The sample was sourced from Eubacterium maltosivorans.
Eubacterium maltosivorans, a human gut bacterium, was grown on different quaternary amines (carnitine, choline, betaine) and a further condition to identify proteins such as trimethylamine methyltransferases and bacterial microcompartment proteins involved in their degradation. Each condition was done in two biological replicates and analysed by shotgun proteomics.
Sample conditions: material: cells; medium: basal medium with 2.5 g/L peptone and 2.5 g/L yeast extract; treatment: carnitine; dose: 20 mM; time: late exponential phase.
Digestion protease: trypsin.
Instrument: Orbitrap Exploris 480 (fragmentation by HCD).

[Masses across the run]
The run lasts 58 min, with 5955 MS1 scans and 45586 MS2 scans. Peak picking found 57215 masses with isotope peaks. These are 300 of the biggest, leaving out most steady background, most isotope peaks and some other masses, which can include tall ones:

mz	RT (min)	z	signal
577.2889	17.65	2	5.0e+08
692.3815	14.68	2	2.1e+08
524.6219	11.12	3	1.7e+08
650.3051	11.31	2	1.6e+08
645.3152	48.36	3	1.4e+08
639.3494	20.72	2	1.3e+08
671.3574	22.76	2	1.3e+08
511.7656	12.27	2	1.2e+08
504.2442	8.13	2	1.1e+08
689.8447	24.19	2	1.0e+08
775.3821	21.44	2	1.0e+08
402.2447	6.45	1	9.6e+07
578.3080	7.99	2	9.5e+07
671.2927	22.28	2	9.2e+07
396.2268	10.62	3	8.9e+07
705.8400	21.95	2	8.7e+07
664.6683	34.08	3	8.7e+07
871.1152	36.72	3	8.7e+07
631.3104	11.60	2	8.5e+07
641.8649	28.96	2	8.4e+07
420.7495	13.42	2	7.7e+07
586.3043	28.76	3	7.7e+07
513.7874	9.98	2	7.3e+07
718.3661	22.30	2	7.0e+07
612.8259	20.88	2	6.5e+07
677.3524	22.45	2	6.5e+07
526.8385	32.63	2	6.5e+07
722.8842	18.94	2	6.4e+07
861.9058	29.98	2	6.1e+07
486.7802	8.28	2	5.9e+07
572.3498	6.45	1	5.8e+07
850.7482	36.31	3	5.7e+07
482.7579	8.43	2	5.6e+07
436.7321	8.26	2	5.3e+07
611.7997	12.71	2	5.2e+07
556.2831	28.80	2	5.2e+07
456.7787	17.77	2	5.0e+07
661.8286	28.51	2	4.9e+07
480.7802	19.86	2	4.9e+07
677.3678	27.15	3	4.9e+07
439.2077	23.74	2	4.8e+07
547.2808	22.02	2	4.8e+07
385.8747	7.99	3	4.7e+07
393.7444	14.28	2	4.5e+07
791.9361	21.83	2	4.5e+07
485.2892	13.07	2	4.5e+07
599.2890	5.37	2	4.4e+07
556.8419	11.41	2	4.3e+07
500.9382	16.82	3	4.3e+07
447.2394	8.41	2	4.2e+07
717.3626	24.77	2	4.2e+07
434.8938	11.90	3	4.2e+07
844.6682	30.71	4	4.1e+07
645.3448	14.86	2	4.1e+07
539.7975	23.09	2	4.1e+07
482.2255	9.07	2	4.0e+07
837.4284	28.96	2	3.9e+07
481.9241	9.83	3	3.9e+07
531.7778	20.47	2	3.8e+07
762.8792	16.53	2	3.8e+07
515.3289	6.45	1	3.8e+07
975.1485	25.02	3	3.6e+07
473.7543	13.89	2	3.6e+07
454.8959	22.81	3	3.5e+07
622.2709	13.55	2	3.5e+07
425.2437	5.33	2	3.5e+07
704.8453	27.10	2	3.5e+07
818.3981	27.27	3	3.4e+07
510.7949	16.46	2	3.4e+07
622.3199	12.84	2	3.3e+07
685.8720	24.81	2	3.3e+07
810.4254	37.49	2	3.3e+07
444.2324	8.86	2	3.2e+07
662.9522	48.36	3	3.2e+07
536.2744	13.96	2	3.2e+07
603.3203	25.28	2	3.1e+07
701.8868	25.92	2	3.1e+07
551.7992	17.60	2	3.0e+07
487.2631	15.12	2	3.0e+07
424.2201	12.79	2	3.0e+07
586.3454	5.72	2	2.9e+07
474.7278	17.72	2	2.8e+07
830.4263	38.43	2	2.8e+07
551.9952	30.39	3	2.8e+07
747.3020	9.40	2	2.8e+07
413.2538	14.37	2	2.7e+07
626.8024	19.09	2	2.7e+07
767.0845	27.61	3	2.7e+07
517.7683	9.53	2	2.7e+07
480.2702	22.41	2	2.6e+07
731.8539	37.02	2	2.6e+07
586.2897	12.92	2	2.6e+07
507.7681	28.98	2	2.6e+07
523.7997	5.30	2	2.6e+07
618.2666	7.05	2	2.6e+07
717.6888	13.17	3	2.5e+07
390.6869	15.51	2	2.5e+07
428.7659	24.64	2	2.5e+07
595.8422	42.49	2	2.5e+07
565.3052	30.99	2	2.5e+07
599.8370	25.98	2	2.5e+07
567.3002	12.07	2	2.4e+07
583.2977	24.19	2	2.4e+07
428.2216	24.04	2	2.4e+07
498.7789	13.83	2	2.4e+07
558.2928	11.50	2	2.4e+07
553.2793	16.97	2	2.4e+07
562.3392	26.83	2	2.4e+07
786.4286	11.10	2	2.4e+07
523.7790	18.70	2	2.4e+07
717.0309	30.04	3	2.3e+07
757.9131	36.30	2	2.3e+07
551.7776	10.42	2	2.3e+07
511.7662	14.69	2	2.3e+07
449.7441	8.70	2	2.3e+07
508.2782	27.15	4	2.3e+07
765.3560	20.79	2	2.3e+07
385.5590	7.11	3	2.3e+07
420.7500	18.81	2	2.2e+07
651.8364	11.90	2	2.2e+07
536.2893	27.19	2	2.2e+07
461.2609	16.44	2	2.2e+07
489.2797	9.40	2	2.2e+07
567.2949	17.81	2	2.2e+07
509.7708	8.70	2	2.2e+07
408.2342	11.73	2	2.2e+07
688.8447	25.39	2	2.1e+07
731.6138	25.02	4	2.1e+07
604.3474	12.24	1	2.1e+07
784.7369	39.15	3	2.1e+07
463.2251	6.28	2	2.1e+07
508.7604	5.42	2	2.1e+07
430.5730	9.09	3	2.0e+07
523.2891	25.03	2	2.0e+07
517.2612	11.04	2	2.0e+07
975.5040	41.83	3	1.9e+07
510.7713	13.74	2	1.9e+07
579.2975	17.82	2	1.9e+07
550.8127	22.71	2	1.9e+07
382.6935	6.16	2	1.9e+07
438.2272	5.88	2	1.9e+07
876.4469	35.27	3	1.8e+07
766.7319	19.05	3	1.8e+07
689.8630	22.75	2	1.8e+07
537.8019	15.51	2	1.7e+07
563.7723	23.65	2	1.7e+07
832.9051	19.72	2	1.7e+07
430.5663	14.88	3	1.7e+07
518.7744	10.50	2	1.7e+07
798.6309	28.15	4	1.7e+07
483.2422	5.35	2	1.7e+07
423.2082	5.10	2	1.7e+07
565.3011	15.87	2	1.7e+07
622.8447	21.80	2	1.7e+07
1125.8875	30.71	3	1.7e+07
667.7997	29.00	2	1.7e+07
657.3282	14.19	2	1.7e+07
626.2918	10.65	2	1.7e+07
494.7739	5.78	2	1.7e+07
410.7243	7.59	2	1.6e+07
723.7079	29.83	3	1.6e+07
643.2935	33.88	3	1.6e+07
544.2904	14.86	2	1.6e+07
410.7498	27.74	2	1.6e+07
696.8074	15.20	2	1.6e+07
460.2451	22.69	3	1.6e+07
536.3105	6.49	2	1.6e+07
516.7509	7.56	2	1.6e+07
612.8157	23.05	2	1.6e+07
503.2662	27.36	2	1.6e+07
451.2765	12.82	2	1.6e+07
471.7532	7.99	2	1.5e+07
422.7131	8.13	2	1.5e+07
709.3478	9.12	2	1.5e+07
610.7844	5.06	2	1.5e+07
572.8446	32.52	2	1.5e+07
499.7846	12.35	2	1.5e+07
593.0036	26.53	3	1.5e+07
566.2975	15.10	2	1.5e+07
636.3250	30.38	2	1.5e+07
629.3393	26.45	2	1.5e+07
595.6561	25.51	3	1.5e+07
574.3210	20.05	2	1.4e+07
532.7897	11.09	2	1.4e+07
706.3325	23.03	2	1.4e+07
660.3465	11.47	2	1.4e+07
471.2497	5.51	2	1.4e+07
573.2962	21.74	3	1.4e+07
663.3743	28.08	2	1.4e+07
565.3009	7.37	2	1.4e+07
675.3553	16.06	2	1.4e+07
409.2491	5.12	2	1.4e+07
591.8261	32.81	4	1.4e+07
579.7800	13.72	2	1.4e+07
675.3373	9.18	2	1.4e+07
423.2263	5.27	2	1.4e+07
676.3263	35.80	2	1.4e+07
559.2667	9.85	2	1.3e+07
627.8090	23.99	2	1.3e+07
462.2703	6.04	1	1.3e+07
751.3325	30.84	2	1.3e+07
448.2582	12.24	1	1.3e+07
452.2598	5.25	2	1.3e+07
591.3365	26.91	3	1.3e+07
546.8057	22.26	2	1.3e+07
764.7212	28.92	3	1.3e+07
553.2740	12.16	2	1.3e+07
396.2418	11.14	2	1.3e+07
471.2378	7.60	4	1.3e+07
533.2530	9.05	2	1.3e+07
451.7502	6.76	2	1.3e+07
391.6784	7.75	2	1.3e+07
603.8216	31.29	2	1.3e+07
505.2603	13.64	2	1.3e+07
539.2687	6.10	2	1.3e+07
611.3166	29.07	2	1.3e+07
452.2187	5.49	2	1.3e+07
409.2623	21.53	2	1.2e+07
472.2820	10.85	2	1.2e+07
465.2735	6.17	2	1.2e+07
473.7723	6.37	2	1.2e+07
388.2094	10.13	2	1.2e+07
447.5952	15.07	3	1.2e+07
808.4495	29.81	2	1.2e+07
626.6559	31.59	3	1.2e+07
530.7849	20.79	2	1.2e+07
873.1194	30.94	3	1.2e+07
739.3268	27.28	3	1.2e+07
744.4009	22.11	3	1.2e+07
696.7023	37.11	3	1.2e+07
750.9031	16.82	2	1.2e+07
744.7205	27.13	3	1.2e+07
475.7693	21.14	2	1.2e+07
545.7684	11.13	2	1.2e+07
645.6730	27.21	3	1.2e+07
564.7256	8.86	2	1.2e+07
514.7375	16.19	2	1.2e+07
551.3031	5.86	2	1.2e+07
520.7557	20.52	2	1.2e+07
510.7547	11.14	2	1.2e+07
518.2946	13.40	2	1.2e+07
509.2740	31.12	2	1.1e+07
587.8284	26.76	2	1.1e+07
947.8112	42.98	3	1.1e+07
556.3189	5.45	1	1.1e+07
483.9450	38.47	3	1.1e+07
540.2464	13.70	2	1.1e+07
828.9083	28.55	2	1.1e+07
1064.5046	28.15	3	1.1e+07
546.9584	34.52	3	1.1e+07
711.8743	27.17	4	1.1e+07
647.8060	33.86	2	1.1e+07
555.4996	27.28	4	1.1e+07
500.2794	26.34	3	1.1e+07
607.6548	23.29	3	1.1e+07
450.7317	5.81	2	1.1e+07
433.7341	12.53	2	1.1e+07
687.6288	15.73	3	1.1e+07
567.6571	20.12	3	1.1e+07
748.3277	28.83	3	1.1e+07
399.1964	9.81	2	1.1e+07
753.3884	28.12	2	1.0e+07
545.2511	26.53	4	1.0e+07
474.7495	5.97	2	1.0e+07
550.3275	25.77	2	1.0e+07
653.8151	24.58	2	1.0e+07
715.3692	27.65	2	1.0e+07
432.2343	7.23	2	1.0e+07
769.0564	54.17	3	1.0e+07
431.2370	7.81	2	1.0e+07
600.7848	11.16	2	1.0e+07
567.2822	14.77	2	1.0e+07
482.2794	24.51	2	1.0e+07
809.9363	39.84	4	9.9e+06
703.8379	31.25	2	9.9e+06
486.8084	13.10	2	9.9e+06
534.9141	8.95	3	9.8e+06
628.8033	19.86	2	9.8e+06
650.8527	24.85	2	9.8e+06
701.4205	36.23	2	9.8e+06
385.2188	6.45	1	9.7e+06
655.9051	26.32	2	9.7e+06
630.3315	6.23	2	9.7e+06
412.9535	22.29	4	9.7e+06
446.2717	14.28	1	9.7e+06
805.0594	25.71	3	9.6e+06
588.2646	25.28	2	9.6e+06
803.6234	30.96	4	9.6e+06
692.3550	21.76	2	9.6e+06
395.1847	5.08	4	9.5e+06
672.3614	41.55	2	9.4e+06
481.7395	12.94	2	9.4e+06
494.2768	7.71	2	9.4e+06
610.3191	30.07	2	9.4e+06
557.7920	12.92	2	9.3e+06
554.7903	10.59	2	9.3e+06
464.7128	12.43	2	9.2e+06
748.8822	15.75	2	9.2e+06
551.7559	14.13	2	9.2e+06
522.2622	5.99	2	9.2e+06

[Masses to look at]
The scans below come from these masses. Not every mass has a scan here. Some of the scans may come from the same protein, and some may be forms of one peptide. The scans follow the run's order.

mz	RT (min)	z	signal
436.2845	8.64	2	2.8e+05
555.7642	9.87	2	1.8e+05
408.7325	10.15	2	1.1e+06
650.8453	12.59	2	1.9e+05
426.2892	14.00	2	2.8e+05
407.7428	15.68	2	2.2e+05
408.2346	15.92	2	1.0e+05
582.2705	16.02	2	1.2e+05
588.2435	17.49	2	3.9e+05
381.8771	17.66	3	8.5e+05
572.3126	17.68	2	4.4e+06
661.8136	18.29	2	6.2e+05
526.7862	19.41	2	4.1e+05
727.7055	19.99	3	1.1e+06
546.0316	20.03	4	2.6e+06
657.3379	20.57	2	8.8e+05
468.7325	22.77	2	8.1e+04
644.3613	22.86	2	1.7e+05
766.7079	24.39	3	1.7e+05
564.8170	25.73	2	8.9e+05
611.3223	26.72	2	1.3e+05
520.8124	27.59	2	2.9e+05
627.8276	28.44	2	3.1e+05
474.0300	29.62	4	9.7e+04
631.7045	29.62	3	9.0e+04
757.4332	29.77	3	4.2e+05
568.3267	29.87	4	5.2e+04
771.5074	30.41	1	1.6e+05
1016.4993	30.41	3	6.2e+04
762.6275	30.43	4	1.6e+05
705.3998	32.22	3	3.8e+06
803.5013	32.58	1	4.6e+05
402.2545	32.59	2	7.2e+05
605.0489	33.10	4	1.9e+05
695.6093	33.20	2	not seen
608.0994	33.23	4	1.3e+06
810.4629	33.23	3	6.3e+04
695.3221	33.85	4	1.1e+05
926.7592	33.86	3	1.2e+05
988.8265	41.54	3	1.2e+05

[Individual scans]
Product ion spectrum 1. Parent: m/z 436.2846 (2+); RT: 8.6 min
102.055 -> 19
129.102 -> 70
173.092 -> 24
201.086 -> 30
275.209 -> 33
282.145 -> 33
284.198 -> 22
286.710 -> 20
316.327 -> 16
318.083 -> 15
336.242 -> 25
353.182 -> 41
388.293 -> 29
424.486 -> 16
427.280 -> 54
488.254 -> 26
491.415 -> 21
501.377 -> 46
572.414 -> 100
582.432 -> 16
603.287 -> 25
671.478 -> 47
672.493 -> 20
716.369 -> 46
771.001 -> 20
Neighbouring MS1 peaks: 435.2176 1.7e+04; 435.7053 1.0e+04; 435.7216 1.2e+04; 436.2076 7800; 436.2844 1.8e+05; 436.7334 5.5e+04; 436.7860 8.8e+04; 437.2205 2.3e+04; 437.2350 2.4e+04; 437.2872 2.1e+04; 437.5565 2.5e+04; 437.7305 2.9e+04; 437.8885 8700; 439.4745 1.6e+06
Candidate: EAVALIKK
Conf.: firm, 99%
Protein: DUF3842 domain-containing protein (CPZ25_018730, A0A4P9CEU5)
Identified fragments: 102.06 -> a1, 129.10 -> y1-H2O, 173.09 -> a2, 201.09 -> b2, 275.21 -> y2, 282.15 -> b3-H2O, 284.20 -> internal VAL, 286.71 -> y5(2+), 336.24 -> y6(2+), 353.18 -> b4-H2O, 388.29 -> y3, 427.28 -> precursor-H2O(2+), 501.38 -> y4, 572.41 -> y5, 671.48 -> y6

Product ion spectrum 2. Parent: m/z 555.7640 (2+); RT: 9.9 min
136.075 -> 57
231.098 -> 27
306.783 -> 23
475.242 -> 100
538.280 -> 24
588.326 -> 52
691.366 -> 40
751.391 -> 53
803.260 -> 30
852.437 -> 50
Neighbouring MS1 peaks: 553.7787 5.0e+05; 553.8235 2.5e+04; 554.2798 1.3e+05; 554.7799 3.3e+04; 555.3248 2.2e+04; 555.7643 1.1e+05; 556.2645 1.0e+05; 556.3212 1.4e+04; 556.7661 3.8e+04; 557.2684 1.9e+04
Candidate: EETYIYHR
Conf.: firm, 99%
Protein: Probable tRNA sulfurtransferase (thiI, A0A4V1GLS2)
Identified fragments: 136.08 -> imm. Y, 231.10 -> a2, 475.24 -> y3, 588.33 -> y4, 751.39 -> y5, 852.44 -> y6

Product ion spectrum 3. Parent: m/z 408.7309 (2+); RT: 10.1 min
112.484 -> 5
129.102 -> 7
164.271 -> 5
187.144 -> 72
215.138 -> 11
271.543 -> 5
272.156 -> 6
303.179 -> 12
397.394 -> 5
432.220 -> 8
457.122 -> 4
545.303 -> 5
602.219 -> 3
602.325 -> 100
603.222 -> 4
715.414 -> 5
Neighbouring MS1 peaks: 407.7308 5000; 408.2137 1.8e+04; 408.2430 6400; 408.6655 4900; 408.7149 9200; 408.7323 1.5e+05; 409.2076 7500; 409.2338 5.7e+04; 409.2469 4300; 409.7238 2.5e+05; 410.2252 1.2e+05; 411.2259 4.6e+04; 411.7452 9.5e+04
Candidate: TLGIEQR
Conf.: firm, 99%
Protein: GTP cyclohydrolase 1 type 2 homolog (CPZ25_002820, A0A4P9C4P2)
Identified fragments: 187.14 -> a2, 215.14 -> b2, 272.16 -> b3, 303.18 -> y2, 432.22 -> y3, 545.30 -> y4, 602.33 -> y5, 715.41 -> y6

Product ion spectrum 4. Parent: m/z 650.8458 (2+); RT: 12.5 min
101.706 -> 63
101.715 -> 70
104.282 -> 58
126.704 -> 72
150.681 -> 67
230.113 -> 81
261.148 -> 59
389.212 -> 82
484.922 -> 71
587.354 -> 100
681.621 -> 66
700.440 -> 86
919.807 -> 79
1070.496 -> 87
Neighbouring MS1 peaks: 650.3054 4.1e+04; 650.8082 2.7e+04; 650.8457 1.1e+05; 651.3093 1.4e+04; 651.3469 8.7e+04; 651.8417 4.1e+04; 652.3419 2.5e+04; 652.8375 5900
Candidate: GATGENAIVVNAGK
Conf.: good, 90%
Protein: DUF3842 domain-containing protein (CPZ25_018730, A0A4P9CEU5)
Identified fragments: 230.11 -> b3, 389.21 -> y4, 587.35 -> y6, 700.44 -> y7

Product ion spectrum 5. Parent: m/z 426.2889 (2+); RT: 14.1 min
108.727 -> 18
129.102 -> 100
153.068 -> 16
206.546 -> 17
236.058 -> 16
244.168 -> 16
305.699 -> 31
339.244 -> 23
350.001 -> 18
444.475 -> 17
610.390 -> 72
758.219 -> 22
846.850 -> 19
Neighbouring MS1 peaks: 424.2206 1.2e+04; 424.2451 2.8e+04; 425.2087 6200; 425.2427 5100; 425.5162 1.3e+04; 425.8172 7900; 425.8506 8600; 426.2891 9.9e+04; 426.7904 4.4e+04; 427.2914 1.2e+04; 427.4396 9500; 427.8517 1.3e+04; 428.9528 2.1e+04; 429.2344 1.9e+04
Candidate: KLPIGVPK
Conf.: good, 90%
Protein: UPF0261 family protein (CPZ25_011265, A0A4P9CFC8)
Identified fragments: 129.10 -> y1-H2O, 244.17 -> y2, 305.70 -> y6(2+), 339.24 -> b3, 610.39 -> y6

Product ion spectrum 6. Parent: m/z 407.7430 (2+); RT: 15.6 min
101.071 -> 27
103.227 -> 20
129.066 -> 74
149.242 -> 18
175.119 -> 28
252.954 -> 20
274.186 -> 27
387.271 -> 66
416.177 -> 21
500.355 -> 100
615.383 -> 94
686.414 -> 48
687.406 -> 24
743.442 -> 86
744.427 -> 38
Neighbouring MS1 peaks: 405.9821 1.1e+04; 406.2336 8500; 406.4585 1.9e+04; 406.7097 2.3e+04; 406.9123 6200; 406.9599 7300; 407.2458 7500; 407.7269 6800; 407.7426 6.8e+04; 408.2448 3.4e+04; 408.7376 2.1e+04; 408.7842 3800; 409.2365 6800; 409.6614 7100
Candidate: AGADLLVR
Conf.: firm, 99%
Protein: dTDP-glucose 4,6-dehydratase (rfbB, A0A4P9C7T4)
Identified fragments: 101.07 -> a2, 129.07 -> b2, 175.12 -> y1, 274.19 -> y2, 387.27 -> y3, 500.36 -> y4, 615.38 -> y5, 686.41 -> y6, 743.44 -> y7

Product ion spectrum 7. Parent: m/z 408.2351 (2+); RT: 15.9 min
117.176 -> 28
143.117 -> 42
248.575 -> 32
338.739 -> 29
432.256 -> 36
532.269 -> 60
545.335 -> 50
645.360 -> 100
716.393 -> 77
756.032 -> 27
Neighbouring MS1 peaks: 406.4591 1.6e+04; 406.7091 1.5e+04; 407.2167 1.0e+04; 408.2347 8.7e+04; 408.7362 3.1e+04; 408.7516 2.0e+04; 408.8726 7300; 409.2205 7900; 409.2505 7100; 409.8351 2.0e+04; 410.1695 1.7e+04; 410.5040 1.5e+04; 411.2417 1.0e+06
Candidate: VALDEIR
Conf.: firm, 99%
Protein: Stage 0 sporulation protein A homolog (CPZ25_010735, A0A4P9CAD1)
Identified fragments: 143.12 -> a2, 532.27 -> y4, 645.36 -> y5, 716.39 -> y6

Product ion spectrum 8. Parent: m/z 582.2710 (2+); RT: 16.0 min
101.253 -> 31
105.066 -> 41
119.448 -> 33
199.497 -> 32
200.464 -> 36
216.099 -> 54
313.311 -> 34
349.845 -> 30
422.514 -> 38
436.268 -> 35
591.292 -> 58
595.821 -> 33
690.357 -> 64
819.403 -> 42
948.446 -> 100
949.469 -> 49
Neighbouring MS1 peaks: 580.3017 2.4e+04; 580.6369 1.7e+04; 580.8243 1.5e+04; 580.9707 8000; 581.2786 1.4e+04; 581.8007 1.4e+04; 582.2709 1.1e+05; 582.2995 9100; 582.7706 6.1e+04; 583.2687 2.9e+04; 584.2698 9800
Candidate: SQEEVDGLMR
Conf.: good, 90%
Protein: Isoprenyl transferase (CPZ25_001150, A0A4P9C3X2)
Identified fragments: 216.10 -> b2, 591.29 -> y5, 690.36 -> y6, 819.40 -> y7, 948.45 -> y8

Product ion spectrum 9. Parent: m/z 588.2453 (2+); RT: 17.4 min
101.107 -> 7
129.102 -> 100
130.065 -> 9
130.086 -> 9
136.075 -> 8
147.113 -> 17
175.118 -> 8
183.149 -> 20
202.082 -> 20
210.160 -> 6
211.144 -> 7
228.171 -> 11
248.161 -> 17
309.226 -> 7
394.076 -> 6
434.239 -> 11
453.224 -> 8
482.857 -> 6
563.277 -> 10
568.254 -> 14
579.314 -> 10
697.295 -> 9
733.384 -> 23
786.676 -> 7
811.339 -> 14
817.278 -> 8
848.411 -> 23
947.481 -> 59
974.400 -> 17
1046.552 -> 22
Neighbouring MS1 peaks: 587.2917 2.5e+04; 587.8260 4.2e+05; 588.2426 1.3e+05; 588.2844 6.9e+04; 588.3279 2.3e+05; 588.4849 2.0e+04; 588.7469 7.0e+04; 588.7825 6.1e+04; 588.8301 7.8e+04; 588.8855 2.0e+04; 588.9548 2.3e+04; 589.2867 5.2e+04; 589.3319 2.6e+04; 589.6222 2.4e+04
Candidate: SNYNEDFMR
Conf.: good, 95%
Protein: GTP cyclohydrolase 1 type 2 homolog (CPZ25_002820, A0A4P9C4P2)
Identified fragments: 136.08 -> imm. Y, 175.12 -> y1, 202.08 -> b2, 453.22 -> y3, 568.25 -> y4, 697.30 -> y5, 811.34 -> y6, 974.40 -> y7
Apparently also in the isolation window: KVVDGIEWTK/2 at m/z 587.83, with 147.11 -> y1, 228.17 -> b2, 248.16 -> y2, 434.24 -> y3, 563.28 -> y4, 733.38 -> y6, 848.41 -> y7, 947.48 -> y8, 1046.55 -> y9

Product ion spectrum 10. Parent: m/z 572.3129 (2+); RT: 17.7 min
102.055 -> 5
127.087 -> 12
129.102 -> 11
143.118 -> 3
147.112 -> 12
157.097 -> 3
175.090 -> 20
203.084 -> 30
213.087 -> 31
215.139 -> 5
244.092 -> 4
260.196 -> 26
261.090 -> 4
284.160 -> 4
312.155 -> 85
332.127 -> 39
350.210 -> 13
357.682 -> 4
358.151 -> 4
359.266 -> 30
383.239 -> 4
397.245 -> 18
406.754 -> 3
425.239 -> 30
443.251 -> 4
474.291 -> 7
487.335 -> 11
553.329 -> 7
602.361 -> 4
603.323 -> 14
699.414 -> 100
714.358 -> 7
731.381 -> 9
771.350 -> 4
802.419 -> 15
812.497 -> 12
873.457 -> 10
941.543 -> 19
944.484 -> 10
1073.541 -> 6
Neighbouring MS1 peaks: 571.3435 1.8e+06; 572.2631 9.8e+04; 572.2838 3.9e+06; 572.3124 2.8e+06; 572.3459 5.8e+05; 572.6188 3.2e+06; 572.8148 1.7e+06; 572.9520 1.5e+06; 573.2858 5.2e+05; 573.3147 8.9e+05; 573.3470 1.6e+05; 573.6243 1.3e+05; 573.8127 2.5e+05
Candidate: AMEIPDAIRK
Conf.: firm, 99%
Protein: Small ribosomal subunit protein uS5 (rpsE, A0A4P9CAI4)
Identified fragments: 102.06 -> imm. E, 129.10 -> y1-H2O, 147.11 -> y1, 175.09 -> a2, 203.08 -> b2, 213.09 -> internal PD, 261.09 -> internal ME, 332.13 -> b3, 350.21 -> y6(2+), 406.75 -> y7(2+), 487.34 -> y4, 602.36 -> y5, 699.41 -> y6, 812.50 -> y7, 941.54 -> y8
Apparently also in the isolation window: VGLNEEEAAAQGYHVK/3 at m/z 572.29, with 157.10 -> b2, 383.24 -> y3, 603.32 -> y5, 731.38 -> y6, 771.35 -> b7, 802.42 -> y7, 873.46 -> y8, 1073.54 -> y10

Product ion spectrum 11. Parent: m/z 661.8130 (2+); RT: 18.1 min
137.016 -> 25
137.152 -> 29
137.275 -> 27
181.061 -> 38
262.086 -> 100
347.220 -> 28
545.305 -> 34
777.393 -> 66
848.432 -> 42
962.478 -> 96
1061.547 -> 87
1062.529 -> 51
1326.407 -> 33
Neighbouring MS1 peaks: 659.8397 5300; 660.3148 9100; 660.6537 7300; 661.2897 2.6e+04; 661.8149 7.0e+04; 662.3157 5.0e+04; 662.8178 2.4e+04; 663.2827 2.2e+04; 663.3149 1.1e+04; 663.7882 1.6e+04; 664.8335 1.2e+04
Candidate: NM[Oxidation]VNATMEGLAR
Conf.: good, 90%
Protein: Small ribosomal subunit protein uS5 (rpsE, A0A4P9CAI4)
Identified fragments: 262.09 -> b2, 545.31 -> y5, 777.39 -> y7, 848.43 -> y8, 962.48 -> y9, 1061.55 -> y10

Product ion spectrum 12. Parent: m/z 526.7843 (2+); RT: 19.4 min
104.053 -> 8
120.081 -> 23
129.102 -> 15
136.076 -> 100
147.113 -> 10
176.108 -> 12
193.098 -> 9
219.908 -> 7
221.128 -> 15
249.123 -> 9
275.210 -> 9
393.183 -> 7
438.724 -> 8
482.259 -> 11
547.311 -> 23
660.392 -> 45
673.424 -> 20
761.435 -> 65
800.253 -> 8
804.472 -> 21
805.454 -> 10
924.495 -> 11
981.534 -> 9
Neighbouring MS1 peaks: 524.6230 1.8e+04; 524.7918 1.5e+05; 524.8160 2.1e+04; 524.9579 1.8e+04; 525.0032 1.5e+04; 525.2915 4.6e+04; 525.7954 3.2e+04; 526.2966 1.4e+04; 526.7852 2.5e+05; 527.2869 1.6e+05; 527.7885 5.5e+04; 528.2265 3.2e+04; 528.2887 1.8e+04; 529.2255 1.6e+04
Candidate: AGYTLEGTLK
Conf.: firm, 99%
Protein: N-acetyltransferase (CPZ25_007535, A0A4P9C750)
Identified fragments: 129.10 -> y1-H2O, 136.08 -> imm. Y, 147.11 -> y1, 393.18 -> b4, 482.26 -> y9-H2O(2+), 547.31 -> y5, 660.39 -> y6, 761.44 -> y7, 924.50 -> y8, 981.53 -> y9

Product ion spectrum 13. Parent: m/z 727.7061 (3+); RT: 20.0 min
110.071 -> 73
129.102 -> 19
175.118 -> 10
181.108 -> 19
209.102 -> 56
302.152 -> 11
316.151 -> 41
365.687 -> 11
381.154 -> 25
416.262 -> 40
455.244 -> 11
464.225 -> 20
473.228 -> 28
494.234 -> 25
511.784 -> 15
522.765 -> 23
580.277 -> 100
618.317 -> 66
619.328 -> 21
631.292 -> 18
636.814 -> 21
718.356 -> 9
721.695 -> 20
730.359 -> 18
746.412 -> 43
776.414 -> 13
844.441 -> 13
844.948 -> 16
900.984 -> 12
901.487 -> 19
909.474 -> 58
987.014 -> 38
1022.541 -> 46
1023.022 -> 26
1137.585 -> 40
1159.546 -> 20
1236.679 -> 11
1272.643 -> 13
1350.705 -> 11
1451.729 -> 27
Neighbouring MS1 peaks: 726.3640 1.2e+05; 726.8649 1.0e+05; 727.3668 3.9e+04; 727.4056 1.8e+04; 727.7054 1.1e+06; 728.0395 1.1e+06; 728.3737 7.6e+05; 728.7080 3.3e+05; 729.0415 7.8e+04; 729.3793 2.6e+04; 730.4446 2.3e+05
Candidate: HAGDLHVTNVDIYKSDGIAR
Conf.: firm, 99%
Protein: FAD-binding protein (CPZ25_013410, A0A4P9CC13)
Identified fragments: 110.07 -> imm. H, 175.12 -> y1, 181.11 -> a2, 209.10 -> b2, 316.15 -> b6(2+), 365.69 -> b7(2+), 381.15 -> b4, 416.26 -> y4, 455.24 -> y8(2+), 464.23 -> b9-H2O(2+), 473.23 -> b9(2+), 494.23 -> b5, 511.78 -> y9(2+), 522.77 -> b10(2+), 580.28 -> b11(2+), 618.32 -> y6, 631.29 -> b6, 636.81 -> b12(2+), 718.36 -> b13(2+), 721.70 -> precursor-H2O(3+), 730.36 -> b7, 746.41 -> y7, 844.44 -> y15(2+), 844.95 -> y15(2+)+i, 900.98 -> y16(2+), 901.49 -> y16(2+)+i, 909.47 -> y8, 987.01 -> y18(2+), 1022.54 -> y19(2+), 1137.59 -> y10, 1159.55 -> b11, 1236.68 -> y11, 1272.64 -> b12, 1350.71 -> y12, 1451.73 -> y13

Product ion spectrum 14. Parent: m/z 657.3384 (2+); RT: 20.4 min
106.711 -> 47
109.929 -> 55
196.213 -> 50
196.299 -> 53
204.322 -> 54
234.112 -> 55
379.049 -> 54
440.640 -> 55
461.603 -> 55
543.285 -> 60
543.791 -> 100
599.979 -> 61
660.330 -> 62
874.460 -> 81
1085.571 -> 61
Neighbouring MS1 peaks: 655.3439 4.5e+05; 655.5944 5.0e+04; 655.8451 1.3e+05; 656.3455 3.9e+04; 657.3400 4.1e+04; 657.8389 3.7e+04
Candidate: IDPNTLDLQER
Conf.: good, 90%
Protein: Small ribosomal subunit protein uS5 (rpsE, A0A4P9CAI4)
Identified fragments: 543.29 -> y9(2+), 660.33 -> y5, 874.46 -> y7, 1085.57 -> y9

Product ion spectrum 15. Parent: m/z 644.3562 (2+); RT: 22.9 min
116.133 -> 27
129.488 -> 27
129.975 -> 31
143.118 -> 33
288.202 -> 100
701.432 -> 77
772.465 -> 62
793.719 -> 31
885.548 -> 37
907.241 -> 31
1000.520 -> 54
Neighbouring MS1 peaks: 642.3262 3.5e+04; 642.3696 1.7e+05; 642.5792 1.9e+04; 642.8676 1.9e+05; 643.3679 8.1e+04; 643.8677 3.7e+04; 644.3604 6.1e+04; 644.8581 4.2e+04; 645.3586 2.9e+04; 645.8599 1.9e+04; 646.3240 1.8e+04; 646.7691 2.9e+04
Candidate: AVCELAGIKDIR
Conf.: good, 90%
Protein: Small ribosomal subunit protein uS5 (rpsE, A0A4P9CAI4)
Identified fragments: 143.12 -> a2, 288.20 -> y2, 701.43 -> y6, 772.47 -> y7, 885.55 -> y8, 1000.52 -> b10

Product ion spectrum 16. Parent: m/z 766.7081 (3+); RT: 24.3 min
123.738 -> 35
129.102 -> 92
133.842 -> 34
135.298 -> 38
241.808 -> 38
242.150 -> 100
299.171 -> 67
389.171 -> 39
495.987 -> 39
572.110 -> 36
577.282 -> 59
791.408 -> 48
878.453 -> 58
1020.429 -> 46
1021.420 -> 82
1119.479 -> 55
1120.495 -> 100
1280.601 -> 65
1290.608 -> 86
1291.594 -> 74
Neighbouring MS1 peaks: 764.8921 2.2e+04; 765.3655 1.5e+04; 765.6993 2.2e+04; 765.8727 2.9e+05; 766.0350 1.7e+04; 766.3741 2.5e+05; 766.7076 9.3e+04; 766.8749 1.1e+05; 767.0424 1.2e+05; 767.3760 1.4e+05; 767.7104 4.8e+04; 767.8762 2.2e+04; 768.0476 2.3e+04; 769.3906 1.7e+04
Candidate: LSKNQYNGIDTDASTISDDLK
Conf.: tentative, 60%
Also possible: something unlisted (tentative, 40%)
Protein: dTDP-glucose 4,6-dehydratase (rfbB, A0A4P9C7T4), if the peptide is right
Identified fragments: 129.10 -> y1-H2O, 577.28 -> y5, 791.41 -> y7, 878.45 -> y8, 1280.60 -> y12

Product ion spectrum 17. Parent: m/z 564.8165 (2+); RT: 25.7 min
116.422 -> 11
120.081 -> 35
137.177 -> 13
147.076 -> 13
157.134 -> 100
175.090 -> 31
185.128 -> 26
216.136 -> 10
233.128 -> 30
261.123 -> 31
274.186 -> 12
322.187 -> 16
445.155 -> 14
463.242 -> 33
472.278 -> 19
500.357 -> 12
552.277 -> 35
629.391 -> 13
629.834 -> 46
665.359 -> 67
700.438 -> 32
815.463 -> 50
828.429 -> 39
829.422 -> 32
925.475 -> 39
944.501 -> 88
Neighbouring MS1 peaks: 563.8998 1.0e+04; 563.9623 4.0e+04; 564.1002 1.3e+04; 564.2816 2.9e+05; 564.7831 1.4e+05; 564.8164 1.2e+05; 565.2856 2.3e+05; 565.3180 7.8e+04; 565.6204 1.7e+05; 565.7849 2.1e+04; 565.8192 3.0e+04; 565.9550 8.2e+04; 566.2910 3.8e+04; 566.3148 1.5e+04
Candidate: AIEDAEIIRV
Conf.: firm, 99%
Protein: Probable tRNA sulfurtransferase (thiI, A0A4V1GLS2)
Identified fragments: 157.13 -> a2, 185.13 -> b2, 274.19 -> y2, 445.16 -> internal EDAE, 500.36 -> y4, 629.39 -> y5, 700.44 -> y6, 815.46 -> y7, 944.50 -> y8
Apparently also in the isolation window: MAPYIFTER/2 at m/z 564.28, with 552.28 -> y4, 665.36 -> y5, 828.43 -> y6, 925.48 -> y7

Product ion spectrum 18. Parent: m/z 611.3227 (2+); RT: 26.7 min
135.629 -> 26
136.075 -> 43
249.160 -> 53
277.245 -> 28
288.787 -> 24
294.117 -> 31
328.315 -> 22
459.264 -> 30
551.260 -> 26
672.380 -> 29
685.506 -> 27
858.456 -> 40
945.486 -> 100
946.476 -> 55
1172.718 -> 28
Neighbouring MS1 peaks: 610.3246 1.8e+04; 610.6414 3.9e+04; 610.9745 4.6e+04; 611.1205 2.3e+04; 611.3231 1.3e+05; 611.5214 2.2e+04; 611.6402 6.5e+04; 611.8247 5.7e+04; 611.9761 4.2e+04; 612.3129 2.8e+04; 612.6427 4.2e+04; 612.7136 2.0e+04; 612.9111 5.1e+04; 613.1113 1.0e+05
Candidate: LYSWNVNGIR
Conf.: good, 90%
Protein: Exodeoxyribonuclease III (xth, A0A4V1GMA5)
Identified fragments: 136.08 -> imm. Y, 249.16 -> a2, 459.26 -> y4, 672.38 -> y6, 858.46 -> y7, 945.49 -> y8

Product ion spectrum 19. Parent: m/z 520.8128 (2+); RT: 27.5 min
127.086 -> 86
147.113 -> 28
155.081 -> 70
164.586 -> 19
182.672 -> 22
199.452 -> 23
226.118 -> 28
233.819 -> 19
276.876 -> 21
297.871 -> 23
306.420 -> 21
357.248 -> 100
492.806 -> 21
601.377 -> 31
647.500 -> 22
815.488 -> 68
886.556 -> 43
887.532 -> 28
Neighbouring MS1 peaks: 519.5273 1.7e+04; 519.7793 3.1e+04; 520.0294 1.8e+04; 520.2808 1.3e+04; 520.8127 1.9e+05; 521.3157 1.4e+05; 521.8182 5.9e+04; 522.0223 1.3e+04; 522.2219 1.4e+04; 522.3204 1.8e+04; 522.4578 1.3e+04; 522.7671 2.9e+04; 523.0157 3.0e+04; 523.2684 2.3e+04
Candidate: GPATIMLPLK
Conf.: firm, 99%
Protein: UPF0261 family protein (CPZ25_011265, A0A4P9CFC8)
Identified fragments: 127.09 -> a2, 147.11 -> y1, 155.08 -> b2, 226.12 -> b3, 357.25 -> y3, 601.38 -> y5, 886.56 -> y8

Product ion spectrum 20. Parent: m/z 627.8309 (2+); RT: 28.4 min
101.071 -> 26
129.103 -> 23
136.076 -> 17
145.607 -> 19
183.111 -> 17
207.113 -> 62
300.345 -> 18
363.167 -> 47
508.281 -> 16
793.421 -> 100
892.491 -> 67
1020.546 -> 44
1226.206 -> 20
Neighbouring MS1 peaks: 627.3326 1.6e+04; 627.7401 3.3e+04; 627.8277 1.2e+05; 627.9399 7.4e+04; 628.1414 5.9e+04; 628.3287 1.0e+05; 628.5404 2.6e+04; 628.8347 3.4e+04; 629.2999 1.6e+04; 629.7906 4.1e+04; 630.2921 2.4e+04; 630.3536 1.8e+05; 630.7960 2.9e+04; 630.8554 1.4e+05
Candidate: AYQVGDIVSFR
Conf.: good, 90%
Protein: Alanine/ornithine racemase family PLP-dependent enzyme (CPZ25_007665, A0A4P9C6S5)
Identified fragments: 101.07 -> imm. Q, 136.08 -> imm. Y, 207.11 -> a2, 363.17 -> b3, 793.42 -> y7, 892.49 -> y8, 1020.55 -> y9

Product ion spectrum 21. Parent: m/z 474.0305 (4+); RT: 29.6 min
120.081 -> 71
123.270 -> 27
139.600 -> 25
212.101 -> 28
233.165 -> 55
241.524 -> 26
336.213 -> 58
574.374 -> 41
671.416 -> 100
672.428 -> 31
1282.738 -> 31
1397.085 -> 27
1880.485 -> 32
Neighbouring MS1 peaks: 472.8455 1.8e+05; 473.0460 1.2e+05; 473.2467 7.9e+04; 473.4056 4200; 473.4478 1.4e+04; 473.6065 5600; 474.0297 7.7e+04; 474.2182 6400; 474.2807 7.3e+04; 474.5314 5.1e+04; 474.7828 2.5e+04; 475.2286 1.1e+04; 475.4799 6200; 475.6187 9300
Candidate: FITPELHGTILPGITRK
Conf.: tentative, 60%
Also possible: something unlisted (tentative, 40%)
Protein: Branched-chain-amino-acid aminotransferase (CPZ25_012335, A0A4P9C935), if the peptide is right
Identified fragments: 120.08 -> imm. F, 233.17 -> a2, 336.21 -> y6(2+), 574.37 -> y5, 671.42 -> y6

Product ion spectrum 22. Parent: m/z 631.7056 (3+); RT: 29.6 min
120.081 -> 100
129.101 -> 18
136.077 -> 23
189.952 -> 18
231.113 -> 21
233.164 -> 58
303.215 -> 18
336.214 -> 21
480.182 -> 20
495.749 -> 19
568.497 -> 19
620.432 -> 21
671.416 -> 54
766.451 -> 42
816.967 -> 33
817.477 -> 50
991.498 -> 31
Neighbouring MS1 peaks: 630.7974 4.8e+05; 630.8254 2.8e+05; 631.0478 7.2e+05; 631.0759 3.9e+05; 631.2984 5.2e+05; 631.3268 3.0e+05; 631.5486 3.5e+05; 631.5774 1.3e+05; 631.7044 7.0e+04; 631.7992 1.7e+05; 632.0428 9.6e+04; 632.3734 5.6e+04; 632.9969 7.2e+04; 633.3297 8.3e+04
Candidate: FITPELHGTILPGITRK
Conf.: good, 90%
Protein: Branched-chain-amino-acid aminotransferase (CPZ25_012335, A0A4P9C935)
Identified fragments: 120.08 -> imm. F, 129.10 -> y1-H2O, 233.16 -> a2, 303.22 -> y2, 336.21 -> y6(2+), 671.42 -> y6, 766.45 -> y14(2+), 816.97 -> y15(2+)

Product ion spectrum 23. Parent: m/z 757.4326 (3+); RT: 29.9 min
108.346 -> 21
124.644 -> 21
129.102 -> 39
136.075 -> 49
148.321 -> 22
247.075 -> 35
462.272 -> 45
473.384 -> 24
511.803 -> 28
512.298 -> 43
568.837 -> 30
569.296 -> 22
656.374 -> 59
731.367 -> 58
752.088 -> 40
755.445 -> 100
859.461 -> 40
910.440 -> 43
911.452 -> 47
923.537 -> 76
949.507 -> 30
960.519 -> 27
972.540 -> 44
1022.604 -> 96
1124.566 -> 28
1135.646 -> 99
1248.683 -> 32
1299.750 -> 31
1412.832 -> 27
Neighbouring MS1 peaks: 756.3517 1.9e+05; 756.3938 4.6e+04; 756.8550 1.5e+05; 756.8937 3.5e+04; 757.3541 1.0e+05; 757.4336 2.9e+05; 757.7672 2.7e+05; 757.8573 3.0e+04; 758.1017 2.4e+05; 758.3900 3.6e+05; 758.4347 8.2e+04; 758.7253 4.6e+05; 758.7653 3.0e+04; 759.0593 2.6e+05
Candidate: RLGISEVPAVLYIKNNEVQK
Conf.: good, 90%
Protein: FAD-binding protein (CPZ25_013410, A0A4P9CC13)
Identified fragments: 129.10 -> y1-H2O, 136.08 -> imm. Y, 462.27 -> b9(2+), 511.80 -> b10(2+), 656.37 -> b6, 731.37 -> y6, 755.45 -> b7, 859.46 -> y7, 923.54 -> b9, 972.54 -> y8, 1022.60 -> b10, 1135.65 -> precursor(2+), 1248.68 -> y10

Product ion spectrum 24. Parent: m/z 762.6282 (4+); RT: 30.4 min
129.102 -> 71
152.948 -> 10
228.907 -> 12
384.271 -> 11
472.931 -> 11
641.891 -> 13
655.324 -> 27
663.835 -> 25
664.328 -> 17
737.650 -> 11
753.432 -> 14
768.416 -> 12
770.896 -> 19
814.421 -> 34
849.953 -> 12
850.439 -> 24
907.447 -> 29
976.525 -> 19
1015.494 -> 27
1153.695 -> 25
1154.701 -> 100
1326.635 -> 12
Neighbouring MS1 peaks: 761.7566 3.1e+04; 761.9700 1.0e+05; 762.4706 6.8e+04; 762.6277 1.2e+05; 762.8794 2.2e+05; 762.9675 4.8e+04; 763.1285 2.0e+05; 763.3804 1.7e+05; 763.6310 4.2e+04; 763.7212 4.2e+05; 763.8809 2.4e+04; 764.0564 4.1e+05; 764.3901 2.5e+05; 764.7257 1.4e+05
Candidate: LSKNQYNGIDTDASTISDDLKIHVEDR
Conf.: good, 90%
Protein: dTDP-glucose 4,6-dehydratase (rfbB, A0A4P9C7T4)
Identified fragments: 655.32 -> y5, 663.84 -> y11(2+), 770.90 -> y13(2+), 814.42 -> y14(2+), 849.95 -> y15(2+), 907.45 -> y16(2+), 1015.49 -> y18(2+)

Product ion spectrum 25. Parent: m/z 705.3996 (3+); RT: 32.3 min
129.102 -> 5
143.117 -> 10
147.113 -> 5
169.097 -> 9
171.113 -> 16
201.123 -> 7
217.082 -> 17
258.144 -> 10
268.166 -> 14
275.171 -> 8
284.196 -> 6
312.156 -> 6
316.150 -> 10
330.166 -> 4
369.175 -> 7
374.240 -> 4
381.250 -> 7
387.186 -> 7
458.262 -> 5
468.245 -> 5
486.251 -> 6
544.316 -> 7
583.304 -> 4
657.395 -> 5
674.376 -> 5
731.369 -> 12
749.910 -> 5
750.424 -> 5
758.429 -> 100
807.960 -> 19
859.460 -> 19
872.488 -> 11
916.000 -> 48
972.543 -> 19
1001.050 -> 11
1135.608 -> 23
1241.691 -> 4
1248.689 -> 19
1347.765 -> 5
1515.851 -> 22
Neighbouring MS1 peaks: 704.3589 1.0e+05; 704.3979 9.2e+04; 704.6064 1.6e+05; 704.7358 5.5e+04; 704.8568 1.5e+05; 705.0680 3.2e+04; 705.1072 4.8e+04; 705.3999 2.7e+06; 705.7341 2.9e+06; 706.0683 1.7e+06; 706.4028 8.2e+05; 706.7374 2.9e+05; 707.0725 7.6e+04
Relative to scan 23, this peptide measures about 156.10 Da lighter. The peaks in common include that scan's y6, y7, y8 and y10.
Candidate: LGISEVPAVLYIKNNEVQK
Conf.: firm, 99%
Protein: FAD-binding protein (CPZ25_013410, A0A4P9CC13)
Identified fragments: 129.10 -> y1-H2O, 143.12 -> a2, 147.11 -> y1, 169.10 -> internal PA, 171.11 -> b2, 201.12 -> internal IS, 217.08 -> internal SE, 258.14 -> y2-NH3, 268.17 -> internal VPA, 275.17 -> y2, 284.20 -> b3, 312.16 -> internal ISE-H2O, 316.15 -> internal SEV, 330.17 -> internal ISE, 374.24 -> y3, 381.25 -> internal PAVL, 387.19 -> internal GISE, 486.25 -> y4-NH3, 544.32 -> internal PAVLY, 657.40 -> internal PAVLYI, 674.38 -> y11(2+), 731.37 -> y6, 749.91 -> y13-NH3(2+), 758.43 -> y13(2+), 807.96 -> y14(2+), 859.46 -> y7, 872.49 -> y15(2+), 916.00 -> y16(2+), 972.54 -> y8, 1001.05 -> y18(2+), 1135.61 -> y9, 1248.69 -> y10, 1347.77 -> y11, 1515.85 -> y13

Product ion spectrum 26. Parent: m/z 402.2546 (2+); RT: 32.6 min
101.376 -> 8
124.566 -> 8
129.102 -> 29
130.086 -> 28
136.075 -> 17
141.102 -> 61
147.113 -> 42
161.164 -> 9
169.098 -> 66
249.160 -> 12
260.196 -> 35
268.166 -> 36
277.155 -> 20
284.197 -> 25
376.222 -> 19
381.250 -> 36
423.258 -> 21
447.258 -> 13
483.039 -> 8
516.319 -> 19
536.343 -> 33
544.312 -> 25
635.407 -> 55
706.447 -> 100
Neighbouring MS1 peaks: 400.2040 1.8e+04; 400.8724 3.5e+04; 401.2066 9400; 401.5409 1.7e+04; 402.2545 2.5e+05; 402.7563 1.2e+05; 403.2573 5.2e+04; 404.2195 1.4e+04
Candidate: PAVLYIK
Conf.: firm, 99%
Protein: FAD-binding protein (CPZ25_013410, A0A4P9CC13)
Identified fragments: 129.10 -> y1-H2O, 130.09 -> y1-NH3, 136.08 -> imm. Y, 141.10 -> a2, 147.11 -> y1, 169.10 -> b2, 249.16 -> internal LY-CO, 260.20 -> y2, 268.17 -> b3, 277.16 -> internal LY, 284.20 -> internal AVL, 376.22 -> internal VLY, 381.25 -> b4, 423.26 -> y3, 447.26 -> internal AVLY, 516.32 -> a5, 536.34 -> y4, 544.31 -> b5, 635.41 -> y5, 706.45 -> y6

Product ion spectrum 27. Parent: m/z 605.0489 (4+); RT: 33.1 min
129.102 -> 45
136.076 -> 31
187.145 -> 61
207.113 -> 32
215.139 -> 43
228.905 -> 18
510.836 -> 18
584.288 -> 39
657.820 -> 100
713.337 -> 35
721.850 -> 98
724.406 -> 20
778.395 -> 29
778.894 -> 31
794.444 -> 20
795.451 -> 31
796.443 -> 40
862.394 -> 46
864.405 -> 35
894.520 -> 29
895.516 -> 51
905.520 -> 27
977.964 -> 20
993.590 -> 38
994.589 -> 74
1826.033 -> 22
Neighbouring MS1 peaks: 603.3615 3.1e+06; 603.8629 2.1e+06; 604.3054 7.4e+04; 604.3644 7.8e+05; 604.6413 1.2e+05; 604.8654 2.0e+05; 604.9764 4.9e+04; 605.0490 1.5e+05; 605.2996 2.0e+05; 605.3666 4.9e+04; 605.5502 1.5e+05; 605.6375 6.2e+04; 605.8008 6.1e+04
Candidate: AYKTPEGDIQFFRPMENFAR
Conf.: good, 90%
Protein: Branched-chain-amino-acid aminotransferase (CPZ25_012335, A0A4P9C935)
Identified fragments: 136.08 -> imm. Y, 207.11 -> a2, 584.29 -> y9(2+), 657.82 -> y10(2+), 713.34 -> y11-NH3(2+), 721.85 -> y11(2+), 778.40 -> y12(2+), 778.89 -> y12(2+)+i, 862.39 -> b8, 864.41 -> y7

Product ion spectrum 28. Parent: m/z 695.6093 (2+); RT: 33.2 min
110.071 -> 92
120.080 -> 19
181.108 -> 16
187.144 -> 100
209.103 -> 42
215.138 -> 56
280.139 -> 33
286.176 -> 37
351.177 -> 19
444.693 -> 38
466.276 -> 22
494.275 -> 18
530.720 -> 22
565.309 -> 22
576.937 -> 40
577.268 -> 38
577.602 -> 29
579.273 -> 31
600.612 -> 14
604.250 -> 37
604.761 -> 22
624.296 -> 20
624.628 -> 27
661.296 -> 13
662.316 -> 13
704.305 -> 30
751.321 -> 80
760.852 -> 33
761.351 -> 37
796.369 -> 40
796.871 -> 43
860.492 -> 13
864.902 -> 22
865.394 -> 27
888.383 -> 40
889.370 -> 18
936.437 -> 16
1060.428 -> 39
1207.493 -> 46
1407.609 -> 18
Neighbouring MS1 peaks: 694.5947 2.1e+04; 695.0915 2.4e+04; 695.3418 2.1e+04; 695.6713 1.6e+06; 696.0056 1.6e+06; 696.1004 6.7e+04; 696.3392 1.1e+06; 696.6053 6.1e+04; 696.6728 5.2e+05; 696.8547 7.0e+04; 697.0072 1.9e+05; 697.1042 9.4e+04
Candidate: unknown
A peptide near this m/z would explain some peaks: TLAAHALSIFGDHGDVMACR/3 at m/z 695.67, with 215.14 -> b2, 286.18 -> b3, 494.28 -> b5, 565.31 -> b6, 579.27 -> y5, 751.32 -> y7, 888.38 -> y8, 1060.43 -> y10, 1207.49 -> y11, 1407.61 -> y13

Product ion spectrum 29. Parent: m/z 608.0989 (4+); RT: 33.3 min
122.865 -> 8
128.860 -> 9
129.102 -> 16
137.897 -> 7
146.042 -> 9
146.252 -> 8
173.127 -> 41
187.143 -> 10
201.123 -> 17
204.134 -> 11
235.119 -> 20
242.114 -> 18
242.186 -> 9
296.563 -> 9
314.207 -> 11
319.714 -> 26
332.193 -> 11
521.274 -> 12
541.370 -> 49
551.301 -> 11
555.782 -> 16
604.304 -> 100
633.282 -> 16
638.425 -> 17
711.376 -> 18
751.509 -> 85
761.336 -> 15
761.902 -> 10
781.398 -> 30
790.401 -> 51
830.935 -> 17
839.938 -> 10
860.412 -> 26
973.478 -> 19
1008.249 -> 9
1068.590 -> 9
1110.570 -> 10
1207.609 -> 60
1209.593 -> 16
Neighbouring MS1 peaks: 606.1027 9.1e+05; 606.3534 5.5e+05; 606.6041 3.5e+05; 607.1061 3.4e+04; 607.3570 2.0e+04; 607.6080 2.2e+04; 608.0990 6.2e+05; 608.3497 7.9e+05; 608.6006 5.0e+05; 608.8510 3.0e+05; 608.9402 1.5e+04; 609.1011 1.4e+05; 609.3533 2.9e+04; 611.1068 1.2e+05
Candidate: SLIKVPLVGTTIPHLVQGEDGAGK
Conf.: firm, 99%
Protein: Small ribosomal subunit protein uS5 (rpsE, A0A4P9CAI4)
Identified fragments: 129.10 -> y1-H2O, 173.13 -> a2, 201.12 -> b2, 204.13 -> y2, 235.12 -> internal PH, 242.19 -> internal IK, 314.21 -> b3, 319.71 -> b6(2+), 332.19 -> y4, 541.37 -> b5, 555.78 -> y11(2+), 604.30 -> y12(2+), 633.28 -> y7, 638.43 -> b6, 711.38 -> y14(2+), 751.51 -> b7, 761.34 -> y8, 761.90 -> y15(2+), 781.40 -> y16-H2O(2+), 790.40 -> y16(2+), 830.94 -> y17-H2O(2+), 839.94 -> y17(2+), 860.41 -> y9, 973.48 -> y10, 1110.57 -> y11, 1207.61 -> y12

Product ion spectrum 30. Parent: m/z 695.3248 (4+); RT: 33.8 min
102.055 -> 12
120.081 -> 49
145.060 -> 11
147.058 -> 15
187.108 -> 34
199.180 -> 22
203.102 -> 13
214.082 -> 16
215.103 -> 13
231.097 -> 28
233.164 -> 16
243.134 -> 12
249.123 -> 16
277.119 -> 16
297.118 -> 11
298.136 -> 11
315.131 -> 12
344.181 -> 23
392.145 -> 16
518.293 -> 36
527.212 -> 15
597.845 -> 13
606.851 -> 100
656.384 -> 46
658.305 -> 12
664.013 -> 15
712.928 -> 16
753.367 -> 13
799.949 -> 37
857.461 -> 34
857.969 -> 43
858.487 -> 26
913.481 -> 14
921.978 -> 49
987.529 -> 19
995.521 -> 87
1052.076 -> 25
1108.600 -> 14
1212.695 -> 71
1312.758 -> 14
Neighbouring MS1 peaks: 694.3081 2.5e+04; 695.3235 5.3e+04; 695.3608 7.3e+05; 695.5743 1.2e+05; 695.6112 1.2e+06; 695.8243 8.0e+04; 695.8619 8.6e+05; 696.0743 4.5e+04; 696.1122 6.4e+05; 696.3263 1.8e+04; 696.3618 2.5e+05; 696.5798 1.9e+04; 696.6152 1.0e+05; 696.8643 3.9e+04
Candidate: DVVDLEEFDMHVNDKEFAEAAAQR
Conf.: tentative, 60%
Also possible: something unlisted (tentative, 40%)
Protein: UPF0261 family protein (CPZ25_011265, A0A4P9CFC8), if the peptide is right
Identified fragments: 102.06 -> imm. E, 120.08 -> imm. F, 187.11 -> a2, 215.10 -> b2

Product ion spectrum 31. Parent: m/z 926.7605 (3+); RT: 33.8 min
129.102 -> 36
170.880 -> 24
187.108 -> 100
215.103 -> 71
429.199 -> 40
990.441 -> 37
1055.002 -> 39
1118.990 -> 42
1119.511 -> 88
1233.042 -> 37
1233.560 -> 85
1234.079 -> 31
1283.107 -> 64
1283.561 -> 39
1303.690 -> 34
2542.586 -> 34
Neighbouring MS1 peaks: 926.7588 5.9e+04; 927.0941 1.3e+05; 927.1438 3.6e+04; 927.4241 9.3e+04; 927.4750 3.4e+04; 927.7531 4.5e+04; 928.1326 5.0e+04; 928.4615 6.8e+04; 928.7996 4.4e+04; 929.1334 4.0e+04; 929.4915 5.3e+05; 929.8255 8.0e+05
Candidate: DVVDLEEFDMHVNDKEFAEAAAQR
Conf.: tentative, 60%
Also possible: something unlisted (tentative, 40%)
Protein: UPF0261 family protein (CPZ25_011265, A0A4P9CFC8), if the peptide is right
Identified fragments: 187.11 -> a2, 215.10 -> b2, 429.20 -> b4, 1118.99 -> y19(2+), 1233.04 -> y21(2+)

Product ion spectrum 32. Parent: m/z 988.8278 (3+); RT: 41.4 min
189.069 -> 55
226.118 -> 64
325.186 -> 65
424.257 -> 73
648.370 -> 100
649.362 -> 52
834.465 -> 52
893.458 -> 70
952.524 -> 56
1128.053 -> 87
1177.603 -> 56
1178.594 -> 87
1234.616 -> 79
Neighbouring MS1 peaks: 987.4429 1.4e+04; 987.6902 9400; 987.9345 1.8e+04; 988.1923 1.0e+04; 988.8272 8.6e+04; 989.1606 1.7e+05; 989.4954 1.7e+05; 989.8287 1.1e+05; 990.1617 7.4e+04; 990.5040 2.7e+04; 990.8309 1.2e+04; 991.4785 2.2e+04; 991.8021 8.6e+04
Candidate: MGVPQVVSVGAVDMVNFGPMDSVPEKFK
Conf.: tentative, 60%
Also possible: something unlisted (tentative, 40%)
Protein: UPF0261 family protein (CPZ25_011265, A0A4P9CFC8), if the peptide is right
Identified fragments: 189.07 -> b2, 325.19 -> internal VPQ, 424.26 -> internal VPQV, 648.37 -> y5, 834.47 -> y7, 1177.60 -> y10, 1234.62 -> y11

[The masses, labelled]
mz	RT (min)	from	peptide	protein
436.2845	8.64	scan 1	EAVALIKK	DUF3842 domain-containing protein (A0A4P9CEU5)
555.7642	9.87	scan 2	EETYIYHR	thiI
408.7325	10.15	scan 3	TLGIEQR	GTP cyclohydrolase 1 type 2 homolog (A0A4P9C4P2)
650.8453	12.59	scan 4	GATGENAIVVNAGK	DUF3842 domain-containing protein (A0A4P9CEU5)
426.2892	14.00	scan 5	KLPIGVPK	UPF0261 family protein (A0A4P9CFC8)
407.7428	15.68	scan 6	AGADLLVR	rfbB
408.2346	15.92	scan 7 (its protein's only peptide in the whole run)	VALDEIR	Stage 0 sporulation protein A homolog (A0A4P9CAD1) (rests on one peptide)
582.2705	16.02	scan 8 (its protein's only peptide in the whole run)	SQEEVDGLMR	Isoprenyl transferase (A0A4P9C3X2) (rests on one peptide)
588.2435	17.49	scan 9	SNYNEDFMR	GTP cyclohydrolase 1 type 2 homolog (A0A4P9C4P2)
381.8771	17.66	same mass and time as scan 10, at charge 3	AMEIPDAIRK	rpsE
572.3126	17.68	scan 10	AMEIPDAIRK	rpsE
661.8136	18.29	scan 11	NM[Oxidation]VNATMEGLAR	rpsE
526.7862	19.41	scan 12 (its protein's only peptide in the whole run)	AGYTLEGTLK	N-acetyltransferase (A0A4P9C750) (rests on one peptide)
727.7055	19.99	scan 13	HAGDLHVTNVDIYKSDGIAR	FAD-binding protein (A0A4P9CC13)
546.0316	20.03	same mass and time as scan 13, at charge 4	HAGDLHVTNVDIYKSDGIAR	FAD-binding protein (A0A4P9CC13)
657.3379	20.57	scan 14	IDPNTLDLQER	rpsE
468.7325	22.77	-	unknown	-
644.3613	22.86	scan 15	AVCELAGIKDIR	rpsE
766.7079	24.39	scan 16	LSKNQYNGIDTDASTISDDLK (uncertain)	rfbB, if the peptide is right
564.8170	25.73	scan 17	AIEDAEIIRV	thiI
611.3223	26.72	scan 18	LYSWNVNGIR	xth
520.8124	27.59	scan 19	GPATIMLPLK	UPF0261 family protein (A0A4P9CFC8)
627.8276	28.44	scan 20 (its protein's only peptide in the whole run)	AYQVGDIVSFR	Alanine/ornithine racemase family PLP-dependent enzyme (A0A4P9C6S5) (rests on one peptide)
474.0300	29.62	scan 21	FITPELHGTILPGITRK (uncertain)	Branched-chain-amino-acid aminotransferase (A0A4P9C935), if the peptide is right
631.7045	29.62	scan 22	FITPELHGTILPGITRK	Branched-chain-amino-acid aminotransferase (A0A4P9C935)
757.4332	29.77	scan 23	RLGISEVPAVLYIKNNEVQK	FAD-binding protein (A0A4P9CC13)
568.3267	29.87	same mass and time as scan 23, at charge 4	RLGISEVPAVLYIKNNEVQK	FAD-binding protein (A0A4P9CC13)
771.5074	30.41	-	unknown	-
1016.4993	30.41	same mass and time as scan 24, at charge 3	LSKNQYNGIDTDASTISDDLKIHVEDR	rfbB
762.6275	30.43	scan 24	LSKNQYNGIDTDASTISDDLKIHVEDR	rfbB
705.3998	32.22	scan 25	LGISEVPAVLYIKNNEVQK	FAD-binding protein (A0A4P9CC13)
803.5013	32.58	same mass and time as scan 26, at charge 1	PAVLYIK	FAD-binding protein (A0A4P9CC13)
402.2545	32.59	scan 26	PAVLYIK	FAD-binding protein (A0A4P9CC13)
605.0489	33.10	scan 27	AYKTPEGDIQFFRPMENFAR	Branched-chain-amino-acid aminotransferase (A0A4P9C935)
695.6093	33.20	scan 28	unknown	-
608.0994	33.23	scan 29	SLIKVPLVGTTIPHLVQGEDGAGK	rpsE
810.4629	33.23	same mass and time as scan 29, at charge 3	SLIKVPLVGTTIPHLVQGEDGAGK	rpsE
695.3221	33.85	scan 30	DVVDLEEFDMHVNDKEFAEAAAQR (uncertain)	UPF0261 family protein (A0A4P9CFC8), if the peptide is right
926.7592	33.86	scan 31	DVVDLEEFDMHVNDKEFAEAAAQR (uncertain)	UPF0261 family protein (A0A4P9CFC8), if the peptide is right
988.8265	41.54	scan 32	MGVPQVVSVGAVDMVNFGPMDSVPEKFK (uncertain)	UPF0261 family protein (A0A4P9CFC8), if the peptide is right

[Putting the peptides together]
- Scans 1 and 4: 2 peptides of DUF3842 domain-containing protein (CPZ25_018730, A0A4P9CEU5). These scans cover residues 52-65 and 126-133 of its 137 residues.
- Scans 2 and 17: 2 peptides of Probable tRNA sulfurtransferase (thiI, A0A4V1GLS2). These scans cover residues 153-160 and 376-385 of its 385 residues.
- Scans 3 and 9: 2 peptides of GTP cyclohydrolase 1 type 2 homolog (CPZ25_002820, A0A4P9C4P2). These scans cover residues 118-124 and 362-370 of its 372 residues.
- Scans 5 and 19: 2 peptides of UPF0261 family protein (CPZ25_011265, A0A4P9CFC8). These scans cover residues 114-121 and 331-340 of its 404 residues. Scans 30, 31 and 32 may belong here too.
- Scans 6 and 24: 2 peptides of dTDP-glucose 4,6-dehydratase (rfbB, A0A4P9C7T4). These scans cover residues 170-177 and 279-305 of its 368 residues. Scan 16 may belong here too.
- Scans 10, 11, 14, 15 and 29: 5 peptides of Small ribosomal subunit protein uS5 (rpsE, A0A4P9CAI4). These scans cover residues 6-16, 55-64, 72-95, 115-126 and 137-148 of its 168 residues.
- Scans 13, 23, 25 and 26: 4 peptides of FAD-binding protein (CPZ25_013410, A0A4P9CC13). These scans cover residues 352-391 of its 407 residues.
- Scans 22 and 27: 2 peptides of Branched-chain-amino-acid aminotransferase (CPZ25_012335, A0A4P9C935). These scans cover residues 73-92 and 244-260 of its 353 residues. Scan 21 may belong here too.